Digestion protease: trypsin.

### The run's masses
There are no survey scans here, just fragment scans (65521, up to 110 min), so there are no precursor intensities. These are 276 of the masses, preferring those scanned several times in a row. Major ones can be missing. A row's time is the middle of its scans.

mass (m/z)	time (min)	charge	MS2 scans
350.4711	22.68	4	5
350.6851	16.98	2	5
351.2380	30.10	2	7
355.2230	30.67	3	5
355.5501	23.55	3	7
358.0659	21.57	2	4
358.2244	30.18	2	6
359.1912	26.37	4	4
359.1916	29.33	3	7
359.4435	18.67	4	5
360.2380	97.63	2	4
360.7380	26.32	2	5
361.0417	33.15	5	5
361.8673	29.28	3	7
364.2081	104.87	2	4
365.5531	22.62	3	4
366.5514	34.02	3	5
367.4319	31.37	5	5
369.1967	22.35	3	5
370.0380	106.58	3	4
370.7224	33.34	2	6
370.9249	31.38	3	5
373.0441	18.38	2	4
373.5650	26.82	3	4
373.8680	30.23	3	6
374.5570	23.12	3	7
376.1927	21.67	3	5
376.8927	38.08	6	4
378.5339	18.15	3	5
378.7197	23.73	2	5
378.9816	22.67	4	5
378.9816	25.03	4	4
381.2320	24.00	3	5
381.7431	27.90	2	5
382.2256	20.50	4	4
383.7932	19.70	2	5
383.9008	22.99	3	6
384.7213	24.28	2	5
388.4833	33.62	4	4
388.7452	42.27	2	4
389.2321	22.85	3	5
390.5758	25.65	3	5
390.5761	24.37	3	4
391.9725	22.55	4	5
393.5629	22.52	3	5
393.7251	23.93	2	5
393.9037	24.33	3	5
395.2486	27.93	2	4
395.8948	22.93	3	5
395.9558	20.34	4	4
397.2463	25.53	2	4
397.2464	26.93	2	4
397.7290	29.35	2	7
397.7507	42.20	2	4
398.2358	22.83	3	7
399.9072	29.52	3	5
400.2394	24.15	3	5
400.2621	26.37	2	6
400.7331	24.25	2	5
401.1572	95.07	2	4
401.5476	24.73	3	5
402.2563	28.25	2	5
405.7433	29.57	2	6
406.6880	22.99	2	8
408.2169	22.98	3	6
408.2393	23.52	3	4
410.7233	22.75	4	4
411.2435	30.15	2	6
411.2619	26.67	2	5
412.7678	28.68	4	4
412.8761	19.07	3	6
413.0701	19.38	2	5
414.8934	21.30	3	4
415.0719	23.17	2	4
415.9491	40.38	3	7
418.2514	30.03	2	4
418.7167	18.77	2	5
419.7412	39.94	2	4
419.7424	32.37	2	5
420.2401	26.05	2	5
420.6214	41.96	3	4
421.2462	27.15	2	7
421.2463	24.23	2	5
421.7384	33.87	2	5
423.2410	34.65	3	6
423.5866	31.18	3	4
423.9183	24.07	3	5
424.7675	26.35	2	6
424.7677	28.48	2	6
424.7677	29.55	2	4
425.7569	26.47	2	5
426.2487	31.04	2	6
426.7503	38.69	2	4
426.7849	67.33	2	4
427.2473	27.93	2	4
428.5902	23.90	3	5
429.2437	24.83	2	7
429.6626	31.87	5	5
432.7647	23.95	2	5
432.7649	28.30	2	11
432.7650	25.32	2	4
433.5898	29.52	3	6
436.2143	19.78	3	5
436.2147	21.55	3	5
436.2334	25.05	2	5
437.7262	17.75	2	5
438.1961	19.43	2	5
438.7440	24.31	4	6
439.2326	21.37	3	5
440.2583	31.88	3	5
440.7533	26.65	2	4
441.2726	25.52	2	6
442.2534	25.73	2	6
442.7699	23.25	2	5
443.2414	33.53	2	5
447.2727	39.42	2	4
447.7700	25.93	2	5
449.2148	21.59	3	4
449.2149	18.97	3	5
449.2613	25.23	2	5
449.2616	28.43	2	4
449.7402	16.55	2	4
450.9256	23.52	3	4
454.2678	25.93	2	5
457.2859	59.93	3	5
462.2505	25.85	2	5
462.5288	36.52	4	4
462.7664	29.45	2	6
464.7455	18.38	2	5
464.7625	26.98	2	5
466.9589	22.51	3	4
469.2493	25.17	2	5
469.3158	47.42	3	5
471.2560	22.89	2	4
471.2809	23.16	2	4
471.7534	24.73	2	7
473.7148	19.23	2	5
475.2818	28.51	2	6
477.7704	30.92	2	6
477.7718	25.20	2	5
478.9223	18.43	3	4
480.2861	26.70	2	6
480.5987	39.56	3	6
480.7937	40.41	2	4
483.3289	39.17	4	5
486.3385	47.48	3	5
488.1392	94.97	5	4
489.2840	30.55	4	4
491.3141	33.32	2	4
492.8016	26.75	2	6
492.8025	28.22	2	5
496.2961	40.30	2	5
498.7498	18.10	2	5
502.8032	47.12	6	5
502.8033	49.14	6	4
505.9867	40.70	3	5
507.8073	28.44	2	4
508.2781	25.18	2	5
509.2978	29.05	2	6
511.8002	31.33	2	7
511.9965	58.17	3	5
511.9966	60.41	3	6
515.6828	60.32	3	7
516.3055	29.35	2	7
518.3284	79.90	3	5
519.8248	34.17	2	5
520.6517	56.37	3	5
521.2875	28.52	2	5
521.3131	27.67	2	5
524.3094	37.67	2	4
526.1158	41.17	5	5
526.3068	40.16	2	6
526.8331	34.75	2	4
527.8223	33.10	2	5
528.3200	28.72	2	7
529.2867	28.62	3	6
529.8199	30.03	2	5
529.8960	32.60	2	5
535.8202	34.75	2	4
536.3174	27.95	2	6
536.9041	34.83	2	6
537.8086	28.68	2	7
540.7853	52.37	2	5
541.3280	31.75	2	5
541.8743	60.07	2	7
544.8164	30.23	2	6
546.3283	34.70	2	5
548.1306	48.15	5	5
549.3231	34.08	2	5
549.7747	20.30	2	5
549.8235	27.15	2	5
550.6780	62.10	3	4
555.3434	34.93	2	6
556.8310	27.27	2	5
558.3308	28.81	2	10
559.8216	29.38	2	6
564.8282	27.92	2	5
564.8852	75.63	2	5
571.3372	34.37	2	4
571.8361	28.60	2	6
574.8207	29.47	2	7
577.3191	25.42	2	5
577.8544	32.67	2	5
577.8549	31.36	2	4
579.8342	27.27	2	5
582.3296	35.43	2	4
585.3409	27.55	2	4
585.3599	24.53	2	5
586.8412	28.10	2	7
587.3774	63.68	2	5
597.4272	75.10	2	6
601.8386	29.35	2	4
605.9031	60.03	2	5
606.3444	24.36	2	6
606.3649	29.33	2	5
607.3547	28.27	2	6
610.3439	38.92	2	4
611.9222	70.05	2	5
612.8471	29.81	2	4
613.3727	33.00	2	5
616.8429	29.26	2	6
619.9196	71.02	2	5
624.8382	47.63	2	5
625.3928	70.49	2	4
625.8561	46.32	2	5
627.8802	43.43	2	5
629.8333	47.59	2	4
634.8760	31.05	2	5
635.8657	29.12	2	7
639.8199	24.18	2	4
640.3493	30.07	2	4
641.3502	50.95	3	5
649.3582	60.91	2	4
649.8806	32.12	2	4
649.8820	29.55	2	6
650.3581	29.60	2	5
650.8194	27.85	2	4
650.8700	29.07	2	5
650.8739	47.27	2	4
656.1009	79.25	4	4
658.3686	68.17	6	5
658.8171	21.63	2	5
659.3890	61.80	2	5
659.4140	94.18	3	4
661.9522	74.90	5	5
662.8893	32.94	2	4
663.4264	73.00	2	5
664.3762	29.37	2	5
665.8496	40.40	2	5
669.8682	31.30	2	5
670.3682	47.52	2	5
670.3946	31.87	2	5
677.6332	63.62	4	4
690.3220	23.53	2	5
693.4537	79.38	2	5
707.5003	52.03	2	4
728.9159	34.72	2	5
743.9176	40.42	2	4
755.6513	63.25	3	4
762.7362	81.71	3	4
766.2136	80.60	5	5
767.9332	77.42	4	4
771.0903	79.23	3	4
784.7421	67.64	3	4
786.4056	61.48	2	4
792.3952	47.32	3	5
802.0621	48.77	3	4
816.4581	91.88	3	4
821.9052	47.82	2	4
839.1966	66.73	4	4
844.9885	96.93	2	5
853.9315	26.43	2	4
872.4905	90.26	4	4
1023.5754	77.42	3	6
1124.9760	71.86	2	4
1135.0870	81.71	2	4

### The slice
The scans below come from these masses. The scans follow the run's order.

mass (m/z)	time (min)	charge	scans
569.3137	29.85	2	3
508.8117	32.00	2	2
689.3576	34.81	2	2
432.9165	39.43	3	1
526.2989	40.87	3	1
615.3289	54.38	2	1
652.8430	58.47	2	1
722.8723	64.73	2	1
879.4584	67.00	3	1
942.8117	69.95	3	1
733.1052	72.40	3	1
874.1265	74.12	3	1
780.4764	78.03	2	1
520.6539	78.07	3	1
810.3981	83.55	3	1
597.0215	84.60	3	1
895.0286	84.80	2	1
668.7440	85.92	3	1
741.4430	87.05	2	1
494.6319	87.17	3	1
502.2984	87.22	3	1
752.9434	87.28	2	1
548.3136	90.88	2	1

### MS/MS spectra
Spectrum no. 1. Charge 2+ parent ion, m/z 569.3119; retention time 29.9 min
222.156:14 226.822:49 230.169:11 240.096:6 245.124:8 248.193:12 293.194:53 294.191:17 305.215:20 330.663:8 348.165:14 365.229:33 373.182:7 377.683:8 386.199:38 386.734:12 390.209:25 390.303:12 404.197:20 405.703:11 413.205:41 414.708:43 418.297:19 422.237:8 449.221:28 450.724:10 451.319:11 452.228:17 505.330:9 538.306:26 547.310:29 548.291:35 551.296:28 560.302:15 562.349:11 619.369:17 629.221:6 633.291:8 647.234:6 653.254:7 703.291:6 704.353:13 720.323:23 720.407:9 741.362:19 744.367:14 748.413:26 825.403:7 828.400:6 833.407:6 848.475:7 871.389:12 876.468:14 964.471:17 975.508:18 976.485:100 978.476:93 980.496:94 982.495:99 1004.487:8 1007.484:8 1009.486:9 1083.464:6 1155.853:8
Labelled peaks:
245.124 → y2-NH3
305.215 → tag ion
373.182 → y3-NH3
390.209 → y3
390.303 → a1
418.297 → b1
505.330 → b2
560.302 → p-H2O²⁺
562.349 → b3
619.369 → b4
633.291 → y6
703.291 → y7-NH3
720.323 → y7
748.413 → b5
848.475 → a6
876.468 → b6
Best match: [TMTpro]-LSGGEQSR (probable, 90%)

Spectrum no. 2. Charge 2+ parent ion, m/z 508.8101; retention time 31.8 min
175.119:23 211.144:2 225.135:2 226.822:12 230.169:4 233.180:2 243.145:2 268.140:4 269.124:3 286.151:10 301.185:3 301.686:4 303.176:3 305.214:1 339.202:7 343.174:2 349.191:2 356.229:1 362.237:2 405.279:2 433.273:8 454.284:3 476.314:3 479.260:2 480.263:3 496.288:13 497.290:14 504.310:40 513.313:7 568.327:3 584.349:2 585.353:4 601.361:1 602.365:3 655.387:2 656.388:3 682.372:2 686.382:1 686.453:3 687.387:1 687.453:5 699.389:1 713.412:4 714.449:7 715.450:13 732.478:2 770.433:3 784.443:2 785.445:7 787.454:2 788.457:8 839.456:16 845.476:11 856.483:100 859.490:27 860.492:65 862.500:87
Labelled peaks:
175.119 → y1
286.151 → y2-NH3
303.176 → y2
305.214 → tag ion
339.202 → int(PIQ)
362.237 → b1
405.279 → a2
433.273 → b2
476.314 → a3
496.288 → y4-NH3
504.310 → b3
513.313 → y4
584.349 → y5
601.361 → b4
655.387 → y6
686.453 → a5
714.449 → b5
Best match: [TMTpro]-GAAPIQR (secure, 99%)

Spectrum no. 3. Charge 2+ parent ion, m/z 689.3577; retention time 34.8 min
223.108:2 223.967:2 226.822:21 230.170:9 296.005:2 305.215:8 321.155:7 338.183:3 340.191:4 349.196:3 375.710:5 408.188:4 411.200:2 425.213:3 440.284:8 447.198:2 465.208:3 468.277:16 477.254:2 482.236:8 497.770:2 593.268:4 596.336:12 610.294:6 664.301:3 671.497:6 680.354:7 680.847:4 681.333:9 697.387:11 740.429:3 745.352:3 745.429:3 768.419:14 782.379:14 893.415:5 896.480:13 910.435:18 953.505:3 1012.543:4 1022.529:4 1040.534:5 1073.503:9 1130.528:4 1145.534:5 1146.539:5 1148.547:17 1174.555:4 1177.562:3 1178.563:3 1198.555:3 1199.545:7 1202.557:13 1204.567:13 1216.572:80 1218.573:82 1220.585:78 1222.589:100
Labelled peaks:
305.215 → tag ion
321.155 → y2-NH3
338.183 → y2
408.188 → y3-NH3
425.213 → y3
440.284 → a1
465.208 → y4-NH3
468.277 → b1
482.236 → y4
593.268 → y5-NH3
596.336 → b2
610.294 → y5
664.301 → y6-NH3
680.354 → p-H2O²⁺
680.847 → p-NH3²⁺
681.333 → y6
697.387 → b3
740.429 → a4
768.419 → b4
782.379 → y7
893.415 → y8-NH3
896.480 → b5
910.435 → y8
953.505 → b6
1012.543 → a7
1022.529 → b7-H2O
1040.534 → b7
Best match: [TMTpro]-YQTAQGSYR (secure, 99%)

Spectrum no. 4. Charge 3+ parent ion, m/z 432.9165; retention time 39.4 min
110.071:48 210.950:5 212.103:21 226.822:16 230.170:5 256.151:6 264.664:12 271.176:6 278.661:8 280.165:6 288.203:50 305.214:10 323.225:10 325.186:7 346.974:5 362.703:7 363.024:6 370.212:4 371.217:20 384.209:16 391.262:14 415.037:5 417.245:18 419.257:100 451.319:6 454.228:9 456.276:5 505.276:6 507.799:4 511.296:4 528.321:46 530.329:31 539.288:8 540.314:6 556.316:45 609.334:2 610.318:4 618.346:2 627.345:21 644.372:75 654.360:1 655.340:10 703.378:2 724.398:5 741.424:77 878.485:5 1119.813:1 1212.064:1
Labelled peaks:
110.071 → H immonium
212.103 → int(PN)
271.176 → y2-NH3
278.661 → b2²⁺
288.203 → y2
305.214 → tag ion
325.186 → int(PNI)
362.703 → y6-NH3²⁺
371.217 → y6²⁺
384.209 → b4²⁺
391.262 → a1
417.245 → y3
419.257 → b1
454.228 → int(PNIE)
505.276 → b6²⁺
528.321 → a2
530.329 → y4
539.288 → b2-NH3
556.316 → b2
627.345 → y5-NH3
644.372 → y5
724.398 → y6-NH3
741.424 → y6
878.485 → y7
Best match: [TMTpro]-NHPNIEIR (secure, 99%)

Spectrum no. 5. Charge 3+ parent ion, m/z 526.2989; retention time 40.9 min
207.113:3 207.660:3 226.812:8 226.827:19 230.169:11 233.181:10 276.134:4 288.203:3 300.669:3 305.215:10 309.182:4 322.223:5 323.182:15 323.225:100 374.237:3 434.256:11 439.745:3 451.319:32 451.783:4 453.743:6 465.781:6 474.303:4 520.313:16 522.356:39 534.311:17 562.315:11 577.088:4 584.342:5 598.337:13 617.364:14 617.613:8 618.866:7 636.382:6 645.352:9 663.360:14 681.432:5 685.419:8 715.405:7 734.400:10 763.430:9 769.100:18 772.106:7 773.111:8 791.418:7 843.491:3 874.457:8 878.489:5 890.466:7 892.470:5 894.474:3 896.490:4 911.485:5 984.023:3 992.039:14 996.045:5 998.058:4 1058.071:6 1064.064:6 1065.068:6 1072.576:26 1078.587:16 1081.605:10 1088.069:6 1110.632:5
Labelled peaks:
305.215 → tag ion
434.256 → b1
451.319 → y1
522.356 → y2
562.315 → b2
645.352 → b3-H2O
663.360 → b3
685.419 → y3
734.400 → b4
763.430 → a5
791.418 → b5
843.491 → y5
874.457 → b6-H2O
892.470 → b6
Best match: [TMTpro]-EQTAGTYAK[TMTpro] (secure, 99%)

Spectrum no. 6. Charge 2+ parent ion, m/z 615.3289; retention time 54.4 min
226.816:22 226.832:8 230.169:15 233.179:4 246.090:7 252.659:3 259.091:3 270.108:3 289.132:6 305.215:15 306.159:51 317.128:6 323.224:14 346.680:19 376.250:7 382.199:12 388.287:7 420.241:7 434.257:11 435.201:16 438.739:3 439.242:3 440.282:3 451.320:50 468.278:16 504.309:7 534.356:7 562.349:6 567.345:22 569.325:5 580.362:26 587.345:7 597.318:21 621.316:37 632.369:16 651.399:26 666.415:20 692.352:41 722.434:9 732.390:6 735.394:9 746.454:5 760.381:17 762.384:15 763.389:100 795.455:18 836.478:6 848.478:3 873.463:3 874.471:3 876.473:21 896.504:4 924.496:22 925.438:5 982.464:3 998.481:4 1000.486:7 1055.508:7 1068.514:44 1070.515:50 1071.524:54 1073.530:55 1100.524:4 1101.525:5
Labelled peaks:
289.132 → y2-NH3
305.215 → tag ion
306.159 → y2
435.201 → y3
440.282 → a1
468.278 → b1
567.345 → b2
666.415 → b3
762.384 → y6
795.455 → b4
896.504 → a5
924.496 → b5
Best match: [TMTpro]-YVVEEMR (probable, 95%)
Apparently also in the isolation window: [TMTpro]-DSNAAIMNAAEK[TMTpro], charge 3, m/z 615.00; its peaks: y1 451.320, y2 580.362, b3 621.316, y3 651.399, b4 692.352, y4 722.434, b5 763.389, y5 836.478, b6 876.473

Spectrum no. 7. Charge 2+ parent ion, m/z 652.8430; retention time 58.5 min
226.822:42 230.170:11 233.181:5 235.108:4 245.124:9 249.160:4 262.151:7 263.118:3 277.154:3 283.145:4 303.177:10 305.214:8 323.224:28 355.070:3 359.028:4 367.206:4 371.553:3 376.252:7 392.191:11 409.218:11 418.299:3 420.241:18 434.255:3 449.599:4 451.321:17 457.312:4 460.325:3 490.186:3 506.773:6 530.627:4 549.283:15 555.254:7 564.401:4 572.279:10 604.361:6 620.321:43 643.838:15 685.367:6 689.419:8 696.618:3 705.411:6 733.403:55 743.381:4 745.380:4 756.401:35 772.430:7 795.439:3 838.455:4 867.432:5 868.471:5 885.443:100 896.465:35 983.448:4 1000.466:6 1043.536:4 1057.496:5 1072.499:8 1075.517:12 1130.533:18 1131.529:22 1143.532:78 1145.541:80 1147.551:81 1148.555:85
Labelled peaks:
245.124 → y2-NH3
262.151 → y2
305.214 → tag ion
392.191 → y3-NH3
409.218 → y3
420.241 → b1
549.283 → b2
555.254 → y4-NH3
572.279 → y4
620.321 → b3
643.838 → p-H2O²⁺
685.367 → y5
705.411 → a4
733.403 → b4
756.401 → y6
867.432 → y7-H2O
868.471 → a5
885.443 → y7
896.465 → b5
1043.536 → b6
Best match: [TMTpro]-DEALYFSR (secure, 99%)

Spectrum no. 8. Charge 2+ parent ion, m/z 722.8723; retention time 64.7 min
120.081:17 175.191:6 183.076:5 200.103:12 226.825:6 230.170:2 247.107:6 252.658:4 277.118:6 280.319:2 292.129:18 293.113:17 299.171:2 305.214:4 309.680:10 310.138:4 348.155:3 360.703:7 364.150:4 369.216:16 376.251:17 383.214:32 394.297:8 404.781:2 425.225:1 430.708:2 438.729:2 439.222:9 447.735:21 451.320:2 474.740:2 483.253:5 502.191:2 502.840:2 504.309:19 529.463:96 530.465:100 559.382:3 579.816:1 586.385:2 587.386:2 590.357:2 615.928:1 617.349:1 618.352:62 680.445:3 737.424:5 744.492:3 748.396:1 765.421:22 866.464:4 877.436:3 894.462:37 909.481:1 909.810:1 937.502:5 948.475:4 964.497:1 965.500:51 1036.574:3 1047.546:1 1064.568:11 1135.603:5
Labelled peaks:
120.081 → F immonium
292.129 → y2-H2O
293.113 → y2-NH3
299.171 → int(VAQ)
305.214 → tag ion
310.138 → y2
348.155 → int(FEA)
364.150 → y3-NH3
376.251 → b1
504.309 → b2
590.357 → a3
618.352 → b3
737.424 → a4
748.396 → b4-NH3
765.421 → b4
866.464 → a5
877.436 → b5-NH3
894.462 → b5
937.502 → a6
948.475 → b6-NH3
965.500 → b6
1036.574 → a7
1047.546 → b7-NH3
1064.568 → b7
1135.603 → b8
Best match: [TMTpro]-AQNFEAVAQY (secure, 99%)

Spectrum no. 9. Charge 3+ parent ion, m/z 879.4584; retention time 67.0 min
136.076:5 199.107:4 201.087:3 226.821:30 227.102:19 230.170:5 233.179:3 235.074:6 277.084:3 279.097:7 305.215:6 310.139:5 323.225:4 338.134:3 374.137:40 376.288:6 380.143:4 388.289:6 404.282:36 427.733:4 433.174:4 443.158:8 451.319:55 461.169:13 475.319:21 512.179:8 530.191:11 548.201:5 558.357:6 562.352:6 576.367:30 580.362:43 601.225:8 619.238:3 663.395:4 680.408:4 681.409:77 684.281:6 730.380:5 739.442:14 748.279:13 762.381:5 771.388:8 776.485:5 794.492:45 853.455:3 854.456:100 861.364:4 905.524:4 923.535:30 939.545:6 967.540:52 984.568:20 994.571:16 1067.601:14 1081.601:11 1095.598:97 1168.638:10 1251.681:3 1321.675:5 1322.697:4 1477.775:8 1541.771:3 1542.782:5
Labelled peaks:
136.076 → Y immonium
199.107 → int(PE-CO)
201.087 → int(AE)
227.102 → int(PE)
235.074 → int(M[Oxidation]S)
277.084 → int(EM[Oxidation])
279.097 → int(YD)
305.215 → tag ion
374.137 → int(PEM[Oxidation])
376.288 → a1
380.143 → int(TYD)
404.282 → b1
451.319 → y1
461.169 → int(PEM[Oxidation]S)
475.319 → b2
548.201 → int(PEM[Oxidation]SS)
558.357 → b3-H2O
562.352 → y2-H2O
576.367 → b3
580.362 → y2
619.238 → int(PEM[Oxidation]SSA)
663.395 → y3-H2O
681.409 → y3
762.381 → y11-H2O²⁺
771.388 → y11²⁺
776.485 → y4-H2O
794.492 → y4
854.456 → b5
905.524 → y5-H2O
923.535 → y5
939.545 → a6
967.540 → b6
994.571 → y6
1067.601 → a7
1081.601 → y7
1095.598 → b7
1168.638 → y8
1251.681 → y9-CH4SO
1477.775 → y11-CH4SO
1541.771 → y11
1542.782 → y11 isotope
Best match: [TMTpro]-VATYDLQPEM[Oxidation]SSAELTEK[TMTpro] (secure, 99%)

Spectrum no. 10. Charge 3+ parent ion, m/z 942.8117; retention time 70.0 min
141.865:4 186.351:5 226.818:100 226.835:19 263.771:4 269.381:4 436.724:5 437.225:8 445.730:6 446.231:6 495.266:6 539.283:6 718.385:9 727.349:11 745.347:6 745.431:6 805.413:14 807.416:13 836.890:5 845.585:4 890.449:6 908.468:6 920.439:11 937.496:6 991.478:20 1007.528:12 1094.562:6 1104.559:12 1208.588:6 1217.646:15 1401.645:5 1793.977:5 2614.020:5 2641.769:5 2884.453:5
Labelled peaks: no assignments
Best match: no confident match

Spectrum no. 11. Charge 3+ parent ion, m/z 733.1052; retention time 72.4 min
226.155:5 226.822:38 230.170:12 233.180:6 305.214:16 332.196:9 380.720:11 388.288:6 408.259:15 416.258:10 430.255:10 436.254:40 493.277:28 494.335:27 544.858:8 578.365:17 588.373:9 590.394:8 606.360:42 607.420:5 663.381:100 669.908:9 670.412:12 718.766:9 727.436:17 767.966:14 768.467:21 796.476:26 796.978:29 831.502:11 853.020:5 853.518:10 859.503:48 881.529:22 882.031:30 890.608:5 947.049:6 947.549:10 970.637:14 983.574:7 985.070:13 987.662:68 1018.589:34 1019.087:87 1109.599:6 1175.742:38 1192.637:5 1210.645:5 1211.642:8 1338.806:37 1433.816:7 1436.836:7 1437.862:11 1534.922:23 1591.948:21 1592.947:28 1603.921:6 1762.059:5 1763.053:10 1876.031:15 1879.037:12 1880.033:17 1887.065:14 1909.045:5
Labelled peaks:
305.214 → tag ion
408.259 → a1
436.254 → b1
493.277 → b2
494.335 → y6²⁺
544.858 → y7²⁺
578.365 → a3
588.373 → y8²⁺
590.394 → y2-NH3
606.360 → b3
607.420 → y2
663.381 → b4
669.908 → y9²⁺
670.412 → y9²⁺ isotope
727.436 → p-NH3³⁺
767.966 → y11²⁺
768.467 → y11²⁺ isotope
796.476 → y12²⁺
796.978 → y12²⁺ isotope
831.502 → a6
853.020 → y13²⁺
853.518 → y13²⁺ isotope
859.503 → b6
881.529 → y14²⁺
882.031 → y14²⁺ isotope
890.608 → y5
970.637 → y6-NH3
987.662 → y6
1109.599 → b8
1175.742 → y8
1192.637 → b9-H2O
1210.645 → b9
1338.806 → y9
1437.862 → y10
1534.922 → y11
1591.948 → y12
1592.947 → y12 isotope
1762.059 → y14
1763.053 → y14 isotope
Best match: [TMTpro]-MGLGPVYSTPVALK[TMTpro]R (secure, 99%)

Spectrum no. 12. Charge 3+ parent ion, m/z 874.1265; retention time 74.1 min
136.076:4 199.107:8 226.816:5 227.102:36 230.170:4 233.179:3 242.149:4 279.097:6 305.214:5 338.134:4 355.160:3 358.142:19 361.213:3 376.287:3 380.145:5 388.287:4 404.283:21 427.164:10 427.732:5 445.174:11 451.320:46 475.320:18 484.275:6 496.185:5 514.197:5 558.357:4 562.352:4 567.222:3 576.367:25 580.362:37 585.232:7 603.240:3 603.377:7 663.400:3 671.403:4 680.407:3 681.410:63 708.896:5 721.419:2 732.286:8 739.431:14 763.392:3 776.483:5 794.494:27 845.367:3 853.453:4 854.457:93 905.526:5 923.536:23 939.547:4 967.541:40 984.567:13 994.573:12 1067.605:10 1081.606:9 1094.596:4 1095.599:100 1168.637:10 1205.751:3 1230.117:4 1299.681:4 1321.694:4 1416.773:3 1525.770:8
Against scan 9, the neutral mass is about 16.00 Da lighter. Recurring here: scan 9's y1, y2, y3, y4, y5, y6, y7 and y8. Moved by the same mass, divided by the ion's charge: scan 9's y11 to 1525.770, y11²⁺ to 763.392.
Labelled peaks:
136.076 → Y immonium
199.107 → int(PE-CO)
227.102 → int(PE)
242.149 → int(LQ)
279.097 → int(YD)
305.214 → tag ion
355.160 → int(QPE)
358.142 → int(PEM)
376.287 → a1
380.145 → int(TYD)
404.283 → b1
445.174 → int(PEMS)
451.320 → y1
475.320 → b2
558.357 → b3-H2O
562.352 → y2-H2O
576.367 → b3
580.362 → y2
603.240 → int(PEMSSA)
663.400 → y3-H2O
681.410 → y3
721.419 → b4-H2O
739.431 → b4
763.392 → y11²⁺
776.483 → y4-H2O
794.494 → y4
854.457 → b5
905.526 → y5-H2O
923.536 → y5
939.547 → a6
967.541 → b6
994.573 → y6
1067.605 → a7
1081.606 → y7
1095.599 → b7
1168.637 → y8
1299.681 → y9
1321.694 → b9
1525.770 → y11
Best match: [TMTpro]-VATYDLQPEMSSAELTEK[TMTpro] (secure, 99%)

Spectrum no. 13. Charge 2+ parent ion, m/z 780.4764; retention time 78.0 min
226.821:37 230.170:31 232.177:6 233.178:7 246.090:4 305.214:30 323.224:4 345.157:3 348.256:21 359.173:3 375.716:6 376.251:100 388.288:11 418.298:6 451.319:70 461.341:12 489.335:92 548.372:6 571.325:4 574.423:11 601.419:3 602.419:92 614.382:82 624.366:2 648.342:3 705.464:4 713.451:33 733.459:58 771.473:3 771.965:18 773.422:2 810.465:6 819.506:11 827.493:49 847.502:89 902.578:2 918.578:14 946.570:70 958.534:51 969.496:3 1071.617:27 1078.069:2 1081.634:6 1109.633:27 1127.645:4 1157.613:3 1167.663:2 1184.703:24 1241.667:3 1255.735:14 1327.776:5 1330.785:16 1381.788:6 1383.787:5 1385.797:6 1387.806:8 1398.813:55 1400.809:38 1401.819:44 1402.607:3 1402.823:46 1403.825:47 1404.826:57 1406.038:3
Labelled peaks:
246.090 → int(MN)
305.214 → tag ion
345.157 → int(MNV)
348.256 → a1
359.173 → int(LMN)
376.251 → b1
451.319 → y1
461.341 → a2
489.335 → b2
574.423 → a3
602.419 → b3
614.382 → y2
705.464 → a4
713.451 → y3
733.459 → b4
771.473 → p-H2O²⁺
771.965 → p-NH3²⁺
810.465 → y4-NH3
819.506 → a5
827.493 → y4
847.502 → b5
918.578 → a6
946.570 → b6
958.534 → y5
1071.617 → y6
1081.634 → a7
1109.633 → b7
1184.703 → y7
Best match: [TMTpro]-ALLMNVYK[TMTpro] (favoured, 75%); [TMTpro]-AILMNVYK[TMTpro] (outside chance, 25%)
Leucine and isoleucine cannot be told apart here.

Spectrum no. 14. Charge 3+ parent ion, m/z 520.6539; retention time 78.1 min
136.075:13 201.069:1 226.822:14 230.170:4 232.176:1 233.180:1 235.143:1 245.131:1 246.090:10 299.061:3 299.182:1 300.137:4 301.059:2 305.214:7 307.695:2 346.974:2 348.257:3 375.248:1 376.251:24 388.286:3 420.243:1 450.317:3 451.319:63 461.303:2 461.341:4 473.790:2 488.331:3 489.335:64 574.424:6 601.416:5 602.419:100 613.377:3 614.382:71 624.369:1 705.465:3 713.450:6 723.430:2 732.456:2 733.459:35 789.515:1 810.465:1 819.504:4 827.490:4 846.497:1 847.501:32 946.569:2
Labelled peaks:
136.075 → Y immonium
245.131 → int(LM)
246.090 → int(MN)
299.182 → y2-NH3²⁺
305.214 → tag ion
307.695 → y2²⁺
348.257 → a1
376.251 → b1
451.319 → y1
461.341 → a2
489.335 → b2
574.424 → a3
602.419 → b3
614.382 → y2
705.465 → a4
713.450 → y3
733.459 → b4
810.465 → y4-NH3
819.504 → a5
827.490 → y4
847.501 → b5
946.569 → b6
Best match: [TMTpro]-ALLMNVYK[TMTpro] (favoured, 75%); [TMTpro]-AILMNVYK[TMTpro] (outside chance, 25%)
Leucine and isoleucine cannot be told apart here.

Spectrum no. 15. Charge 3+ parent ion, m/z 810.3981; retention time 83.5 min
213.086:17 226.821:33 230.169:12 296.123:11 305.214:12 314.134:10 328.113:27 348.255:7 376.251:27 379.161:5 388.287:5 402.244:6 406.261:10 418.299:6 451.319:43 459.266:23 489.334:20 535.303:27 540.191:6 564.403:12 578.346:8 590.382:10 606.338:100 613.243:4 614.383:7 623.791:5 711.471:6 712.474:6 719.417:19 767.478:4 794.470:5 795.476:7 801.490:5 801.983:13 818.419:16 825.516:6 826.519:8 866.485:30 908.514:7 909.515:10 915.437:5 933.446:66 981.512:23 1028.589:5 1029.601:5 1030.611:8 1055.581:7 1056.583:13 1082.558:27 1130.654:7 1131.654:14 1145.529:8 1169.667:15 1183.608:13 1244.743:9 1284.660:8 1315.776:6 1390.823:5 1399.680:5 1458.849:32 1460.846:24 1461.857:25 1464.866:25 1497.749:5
Labelled peaks:
213.086 → int(PD)
296.123 → int(PDT-H2O)
305.214 → tag ion
314.134 → int(PDT)
328.113 → int(PDD)
402.244 → y4
406.261 → b1
459.266 → y5
535.303 → b2
540.191 → int(PDDPD)
578.346 → a3
606.338 → b3
719.417 → y7
818.419 → b5
866.485 → y8
915.437 → b6-H2O
933.446 → b6
981.512 → y9
1082.558 → y10
1145.529 → b8
1183.608 → y11
1284.660 → y12
1399.680 → y13
Best match: [TMTpro]-TEAPDDPDTTTDFLFGGGLR (secure, 99%)

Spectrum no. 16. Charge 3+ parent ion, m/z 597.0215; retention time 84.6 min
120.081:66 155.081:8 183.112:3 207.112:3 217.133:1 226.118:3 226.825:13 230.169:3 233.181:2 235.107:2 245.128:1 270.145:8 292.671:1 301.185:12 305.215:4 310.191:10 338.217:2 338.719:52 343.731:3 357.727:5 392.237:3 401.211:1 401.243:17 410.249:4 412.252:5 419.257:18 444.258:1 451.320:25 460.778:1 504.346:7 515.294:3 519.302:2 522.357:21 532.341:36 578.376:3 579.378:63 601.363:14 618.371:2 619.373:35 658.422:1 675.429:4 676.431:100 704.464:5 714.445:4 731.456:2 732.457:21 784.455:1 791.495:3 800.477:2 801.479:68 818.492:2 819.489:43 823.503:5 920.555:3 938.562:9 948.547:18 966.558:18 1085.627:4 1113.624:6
Labelled peaks:
120.081 → F immonium
155.081 → int(PG)
207.112 → int(SF-CO)
217.133 → int(FP-CO)
226.118 → int(PGA)
235.107 → int(SF)
245.128 → int(FP)
305.215 → tag ion
338.719 → y4²⁺
412.252 → y5²⁺
419.257 → b1
451.320 → y1
504.346 → a2
522.357 → y2
532.341 → b2
579.378 → y3
601.363 → b3-H2O
619.373 → b3
658.422 → y4-H2O
676.431 → y4
704.464 → a4
714.445 → b4-H2O
732.457 → b4
791.495 → a5
801.479 → b5-H2O
819.489 → b5
823.503 → y5
938.562 → a6
948.547 → b6-H2O
966.558 → b6
1085.627 → a7
1113.624 → b7
Best match: [TMTpro]-NISLSFFPGAK[TMTpro] (secure, 99%)

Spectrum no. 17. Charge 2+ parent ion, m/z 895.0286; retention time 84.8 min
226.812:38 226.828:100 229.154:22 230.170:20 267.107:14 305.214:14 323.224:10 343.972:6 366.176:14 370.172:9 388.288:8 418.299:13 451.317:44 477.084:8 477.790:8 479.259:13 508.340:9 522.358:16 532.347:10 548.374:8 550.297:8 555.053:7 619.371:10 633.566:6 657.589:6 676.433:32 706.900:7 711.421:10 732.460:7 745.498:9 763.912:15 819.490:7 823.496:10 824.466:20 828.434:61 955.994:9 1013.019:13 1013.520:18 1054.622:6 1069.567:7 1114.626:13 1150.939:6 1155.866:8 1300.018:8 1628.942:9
Same neutral mass as scan 16, at another charge and at about the same time. The peaks in common include that scan's b2, b3, b4, b5, y1, y2, y4 and y5.
Labelled peaks:
305.214 → tag ion
451.317 → y1
522.358 → y2
532.347 → b2
619.371 → b3
676.433 → y4
732.460 → b4
819.490 → b5
823.496 → y5
Best match: [TMTpro]-NISLSFFPGAK[TMTpro] (probable, 95%)

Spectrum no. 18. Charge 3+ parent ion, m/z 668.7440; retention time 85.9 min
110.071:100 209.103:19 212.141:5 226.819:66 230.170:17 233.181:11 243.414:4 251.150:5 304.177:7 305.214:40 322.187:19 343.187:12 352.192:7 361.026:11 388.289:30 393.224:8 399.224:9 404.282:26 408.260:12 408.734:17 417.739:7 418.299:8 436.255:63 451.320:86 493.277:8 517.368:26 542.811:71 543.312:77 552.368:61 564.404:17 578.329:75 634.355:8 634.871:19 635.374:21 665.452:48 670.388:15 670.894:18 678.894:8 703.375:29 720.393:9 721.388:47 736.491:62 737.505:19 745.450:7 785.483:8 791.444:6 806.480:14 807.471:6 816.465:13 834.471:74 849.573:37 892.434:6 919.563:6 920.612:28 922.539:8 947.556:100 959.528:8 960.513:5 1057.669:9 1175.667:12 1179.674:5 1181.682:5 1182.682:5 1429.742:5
Labelled peaks:
110.071 → H immonium
209.103 → int(HA)
251.150 → int(IH)
305.214 → tag ion
322.187 → int(IHA)
393.224 → int(HALA)
399.224 → int(PTSL)
408.260 → a1
436.255 → b1
451.320 → y1
542.811 → b7²⁺
543.312 → b7²⁺ isotope
552.368 → y2
578.329 → b8²⁺
634.355 → b3
634.871 → b9²⁺
635.374 → b9²⁺ isotope
665.452 → y3
670.388 → b10²⁺
670.894 → b10²⁺ isotope
703.375 → b4-H2O
721.388 → b4
736.491 → y4
806.480 → a5
816.465 → b5-H2O
834.471 → b5
849.573 → y5
919.563 → a6
920.612 → y6
947.556 → b6
1057.669 → y7
Best match: [TMTpro]-MPTSLIHALALTK[TMTpro] (secure, 99%)

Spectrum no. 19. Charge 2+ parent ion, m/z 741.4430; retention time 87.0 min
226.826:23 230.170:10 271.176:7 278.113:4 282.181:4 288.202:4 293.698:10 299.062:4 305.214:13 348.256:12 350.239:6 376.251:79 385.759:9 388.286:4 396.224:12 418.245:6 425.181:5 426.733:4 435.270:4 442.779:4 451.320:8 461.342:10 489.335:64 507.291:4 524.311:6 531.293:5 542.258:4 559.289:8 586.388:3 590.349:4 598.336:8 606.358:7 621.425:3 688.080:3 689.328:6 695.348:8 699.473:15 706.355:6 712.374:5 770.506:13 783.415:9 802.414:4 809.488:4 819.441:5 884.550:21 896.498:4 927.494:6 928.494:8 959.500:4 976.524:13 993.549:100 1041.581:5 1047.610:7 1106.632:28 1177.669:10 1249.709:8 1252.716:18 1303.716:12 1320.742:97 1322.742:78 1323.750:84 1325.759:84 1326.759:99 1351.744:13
Labelled peaks:
271.176 → y2-NH3
282.181 → int(PLA)
288.202 → y2
305.214 → tag ion
348.256 → a1
376.251 → b1
396.224 → int(PLAN)
418.245 → y3-NH3
425.181 → int(NYF)
435.270 → y3
461.342 → a2
489.335 → b2
559.289 → int(PLANY)
586.388 → b3
598.336 → y4
695.348 → y5-NH3
699.473 → b4
706.355 → int(PLANYF)
712.374 → y5
770.506 → b5
783.415 → y6
884.550 → b6
896.498 → y7
976.524 → y8-NH3
993.549 → y8
1047.610 → b7
1106.632 → y9
Best match: [TMTpro]-AIPLANYFIR (secure, 99%)

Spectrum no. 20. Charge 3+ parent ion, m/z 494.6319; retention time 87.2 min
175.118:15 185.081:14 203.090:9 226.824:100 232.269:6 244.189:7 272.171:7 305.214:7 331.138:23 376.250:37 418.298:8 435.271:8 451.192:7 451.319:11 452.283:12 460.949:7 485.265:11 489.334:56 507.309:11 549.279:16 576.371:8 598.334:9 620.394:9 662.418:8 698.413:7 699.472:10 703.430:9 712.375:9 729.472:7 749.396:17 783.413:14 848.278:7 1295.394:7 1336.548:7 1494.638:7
Same neutral mass as scan 19, at another charge and at about the same time. Recurring here: that scan's b1, b2, b4, y3, y4, y5 and y6.
Labelled peaks:
175.118 → y1
305.214 → tag ion
376.250 → b1
435.271 → y3
489.334 → b2
598.334 → y4
699.472 → b4
712.375 → y5
783.413 → y6
Best match: [TMTpro]-AIPLANYFIR (secure, 99%)

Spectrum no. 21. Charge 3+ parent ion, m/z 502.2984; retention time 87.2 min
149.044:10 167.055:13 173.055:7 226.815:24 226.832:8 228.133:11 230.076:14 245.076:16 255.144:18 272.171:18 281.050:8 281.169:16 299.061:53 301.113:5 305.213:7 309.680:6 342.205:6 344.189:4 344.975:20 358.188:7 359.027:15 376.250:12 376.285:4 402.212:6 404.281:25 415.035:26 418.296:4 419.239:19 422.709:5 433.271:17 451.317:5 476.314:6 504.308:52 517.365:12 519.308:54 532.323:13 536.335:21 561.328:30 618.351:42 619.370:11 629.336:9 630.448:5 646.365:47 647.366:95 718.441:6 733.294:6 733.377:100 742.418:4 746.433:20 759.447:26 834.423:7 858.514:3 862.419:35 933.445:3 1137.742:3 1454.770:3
Labelled peaks:
255.144 → y2-NH3
272.171 → y2
305.213 → tag ion
376.285 → a1
402.212 → y3-NH3
404.281 → b1
419.239 → y3
519.308 → b2
532.323 → y4
619.370 → a3
629.336 → y5-NH3
646.365 → y5
647.366 → b3
718.441 → a4
742.418 → y6-NH3
746.433 → b4
759.447 → y6
858.514 → y7
Best match: [TMTpro]-VDQVLNLFPR (secure, 99%)

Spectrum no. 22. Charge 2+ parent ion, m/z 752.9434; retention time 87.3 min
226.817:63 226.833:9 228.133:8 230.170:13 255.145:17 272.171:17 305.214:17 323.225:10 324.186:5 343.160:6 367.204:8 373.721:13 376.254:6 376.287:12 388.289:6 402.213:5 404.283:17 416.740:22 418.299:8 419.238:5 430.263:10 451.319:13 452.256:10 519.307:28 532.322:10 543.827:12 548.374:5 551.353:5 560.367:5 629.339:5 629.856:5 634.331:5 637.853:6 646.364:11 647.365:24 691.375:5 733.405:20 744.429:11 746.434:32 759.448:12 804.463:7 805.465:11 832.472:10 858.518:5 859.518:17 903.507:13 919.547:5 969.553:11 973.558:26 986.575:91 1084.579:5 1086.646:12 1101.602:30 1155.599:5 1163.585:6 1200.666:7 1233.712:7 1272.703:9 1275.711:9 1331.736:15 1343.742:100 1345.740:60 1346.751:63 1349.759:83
Same neutral mass as scan 21, in a different charge state and at about the same time. Recurring here: scan 21's b3, b4, y2, y3, y4, y5, y6 and y7.
Labelled peaks:
255.145 → y2-NH3
272.171 → y2
305.214 → tag ion
343.160 → int(DQV)
376.287 → a1
402.213 → y3-NH3
404.283 → b1
419.238 → y3
519.307 → b2
532.322 → y4
629.339 → y5-NH3
646.364 → y5
647.365 → b3
744.429 → p-NH3²⁺
746.434 → b4
759.448 → y6
858.518 → y7
859.518 → b5
969.553 → y8-NH3
973.558 → b6
986.575 → y8
1084.579 → y9-NH3
1086.646 → b7
1101.602 → y9
1233.712 → b8
Best match: [TMTpro]-VDQVLNLFPR (secure, 99%)

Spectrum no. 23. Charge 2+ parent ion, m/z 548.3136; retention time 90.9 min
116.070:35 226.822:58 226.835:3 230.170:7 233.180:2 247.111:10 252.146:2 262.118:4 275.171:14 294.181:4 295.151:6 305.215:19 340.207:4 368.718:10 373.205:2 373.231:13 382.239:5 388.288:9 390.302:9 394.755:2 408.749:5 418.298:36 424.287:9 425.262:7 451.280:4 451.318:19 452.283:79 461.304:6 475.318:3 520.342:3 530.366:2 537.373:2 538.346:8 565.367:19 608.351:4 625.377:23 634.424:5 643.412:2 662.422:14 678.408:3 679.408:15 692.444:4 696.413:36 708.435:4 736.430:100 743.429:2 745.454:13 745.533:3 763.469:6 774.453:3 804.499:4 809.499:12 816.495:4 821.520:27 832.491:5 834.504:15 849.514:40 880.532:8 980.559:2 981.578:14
Labelled peaks:
116.070 → y1
247.111 → y2
305.215 → tag ion
390.302 → a1
418.298 → b1
537.373 → a2
565.367 → b2
679.408 → b3
708.435 → a4
736.430 → b4
821.520 → a5
832.491 → b5-NH3
849.514 → b5
980.559 → b6
Best match: [TMTpro]-LFNGLMP (secure, 99%)
Apparently also in the isolation window: [TMTpro]-FPITAIASILHR, charge 3, m/z 548.34; its peaks: y3 425.262, y4 538.346, y5 625.377, b3 662.422, y6 696.413, b4 763.469, y7 809.499, b5 834.504, y8 880.532, y9 981.578

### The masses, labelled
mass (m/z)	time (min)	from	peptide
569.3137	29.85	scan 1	[TMTpro]-LSGGEQSR
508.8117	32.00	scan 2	[TMTpro]-GAAPIQR
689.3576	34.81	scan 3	[TMTpro]-YQTAQGSYR
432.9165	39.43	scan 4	[TMTpro]-NHPNIEIR
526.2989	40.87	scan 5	[TMTpro]-EQTAGTYAK[TMTpro]
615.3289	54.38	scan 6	[TMTpro]-YVVEEMR
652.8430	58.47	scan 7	[TMTpro]-DEALYFSR
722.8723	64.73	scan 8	[TMTpro]-AQNFEAVAQY
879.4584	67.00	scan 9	[TMTpro]-VATYDLQPEM[Oxidation]SSAELTEK[TMTpro]
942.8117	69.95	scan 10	no label
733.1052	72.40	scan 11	[TMTpro]-MGLGPVYSTPVALK[TMTpro]R
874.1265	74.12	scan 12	[TMTpro]-VATYDLQPEMSSAELTEK[TMTpro]
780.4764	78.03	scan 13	[TMTpro]-ALLMNVYK[TMTpro] (I or L uncertain)
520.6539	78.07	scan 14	[TMTpro]-ALLMNVYK[TMTpro] (I or L uncertain)
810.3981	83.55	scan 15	[TMTpro]-TEAPDDPDTTTDFLFGGGLR
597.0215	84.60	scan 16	[TMTpro]-NISLSFFPGAK[TMTpro]
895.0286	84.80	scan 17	[TMTpro]-NISLSFFPGAK[TMTpro]
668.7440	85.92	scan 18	[TMTpro]-MPTSLIHALALTK[TMTpro]
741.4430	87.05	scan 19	[TMTpro]-AIPLANYFIR
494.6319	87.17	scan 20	[TMTpro]-AIPLANYFIR
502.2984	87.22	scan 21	[TMTpro]-VDQVLNLFPR
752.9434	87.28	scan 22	[TMTpro]-VDQVLNLFPR
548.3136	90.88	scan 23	[TMTpro]-LFNGLMP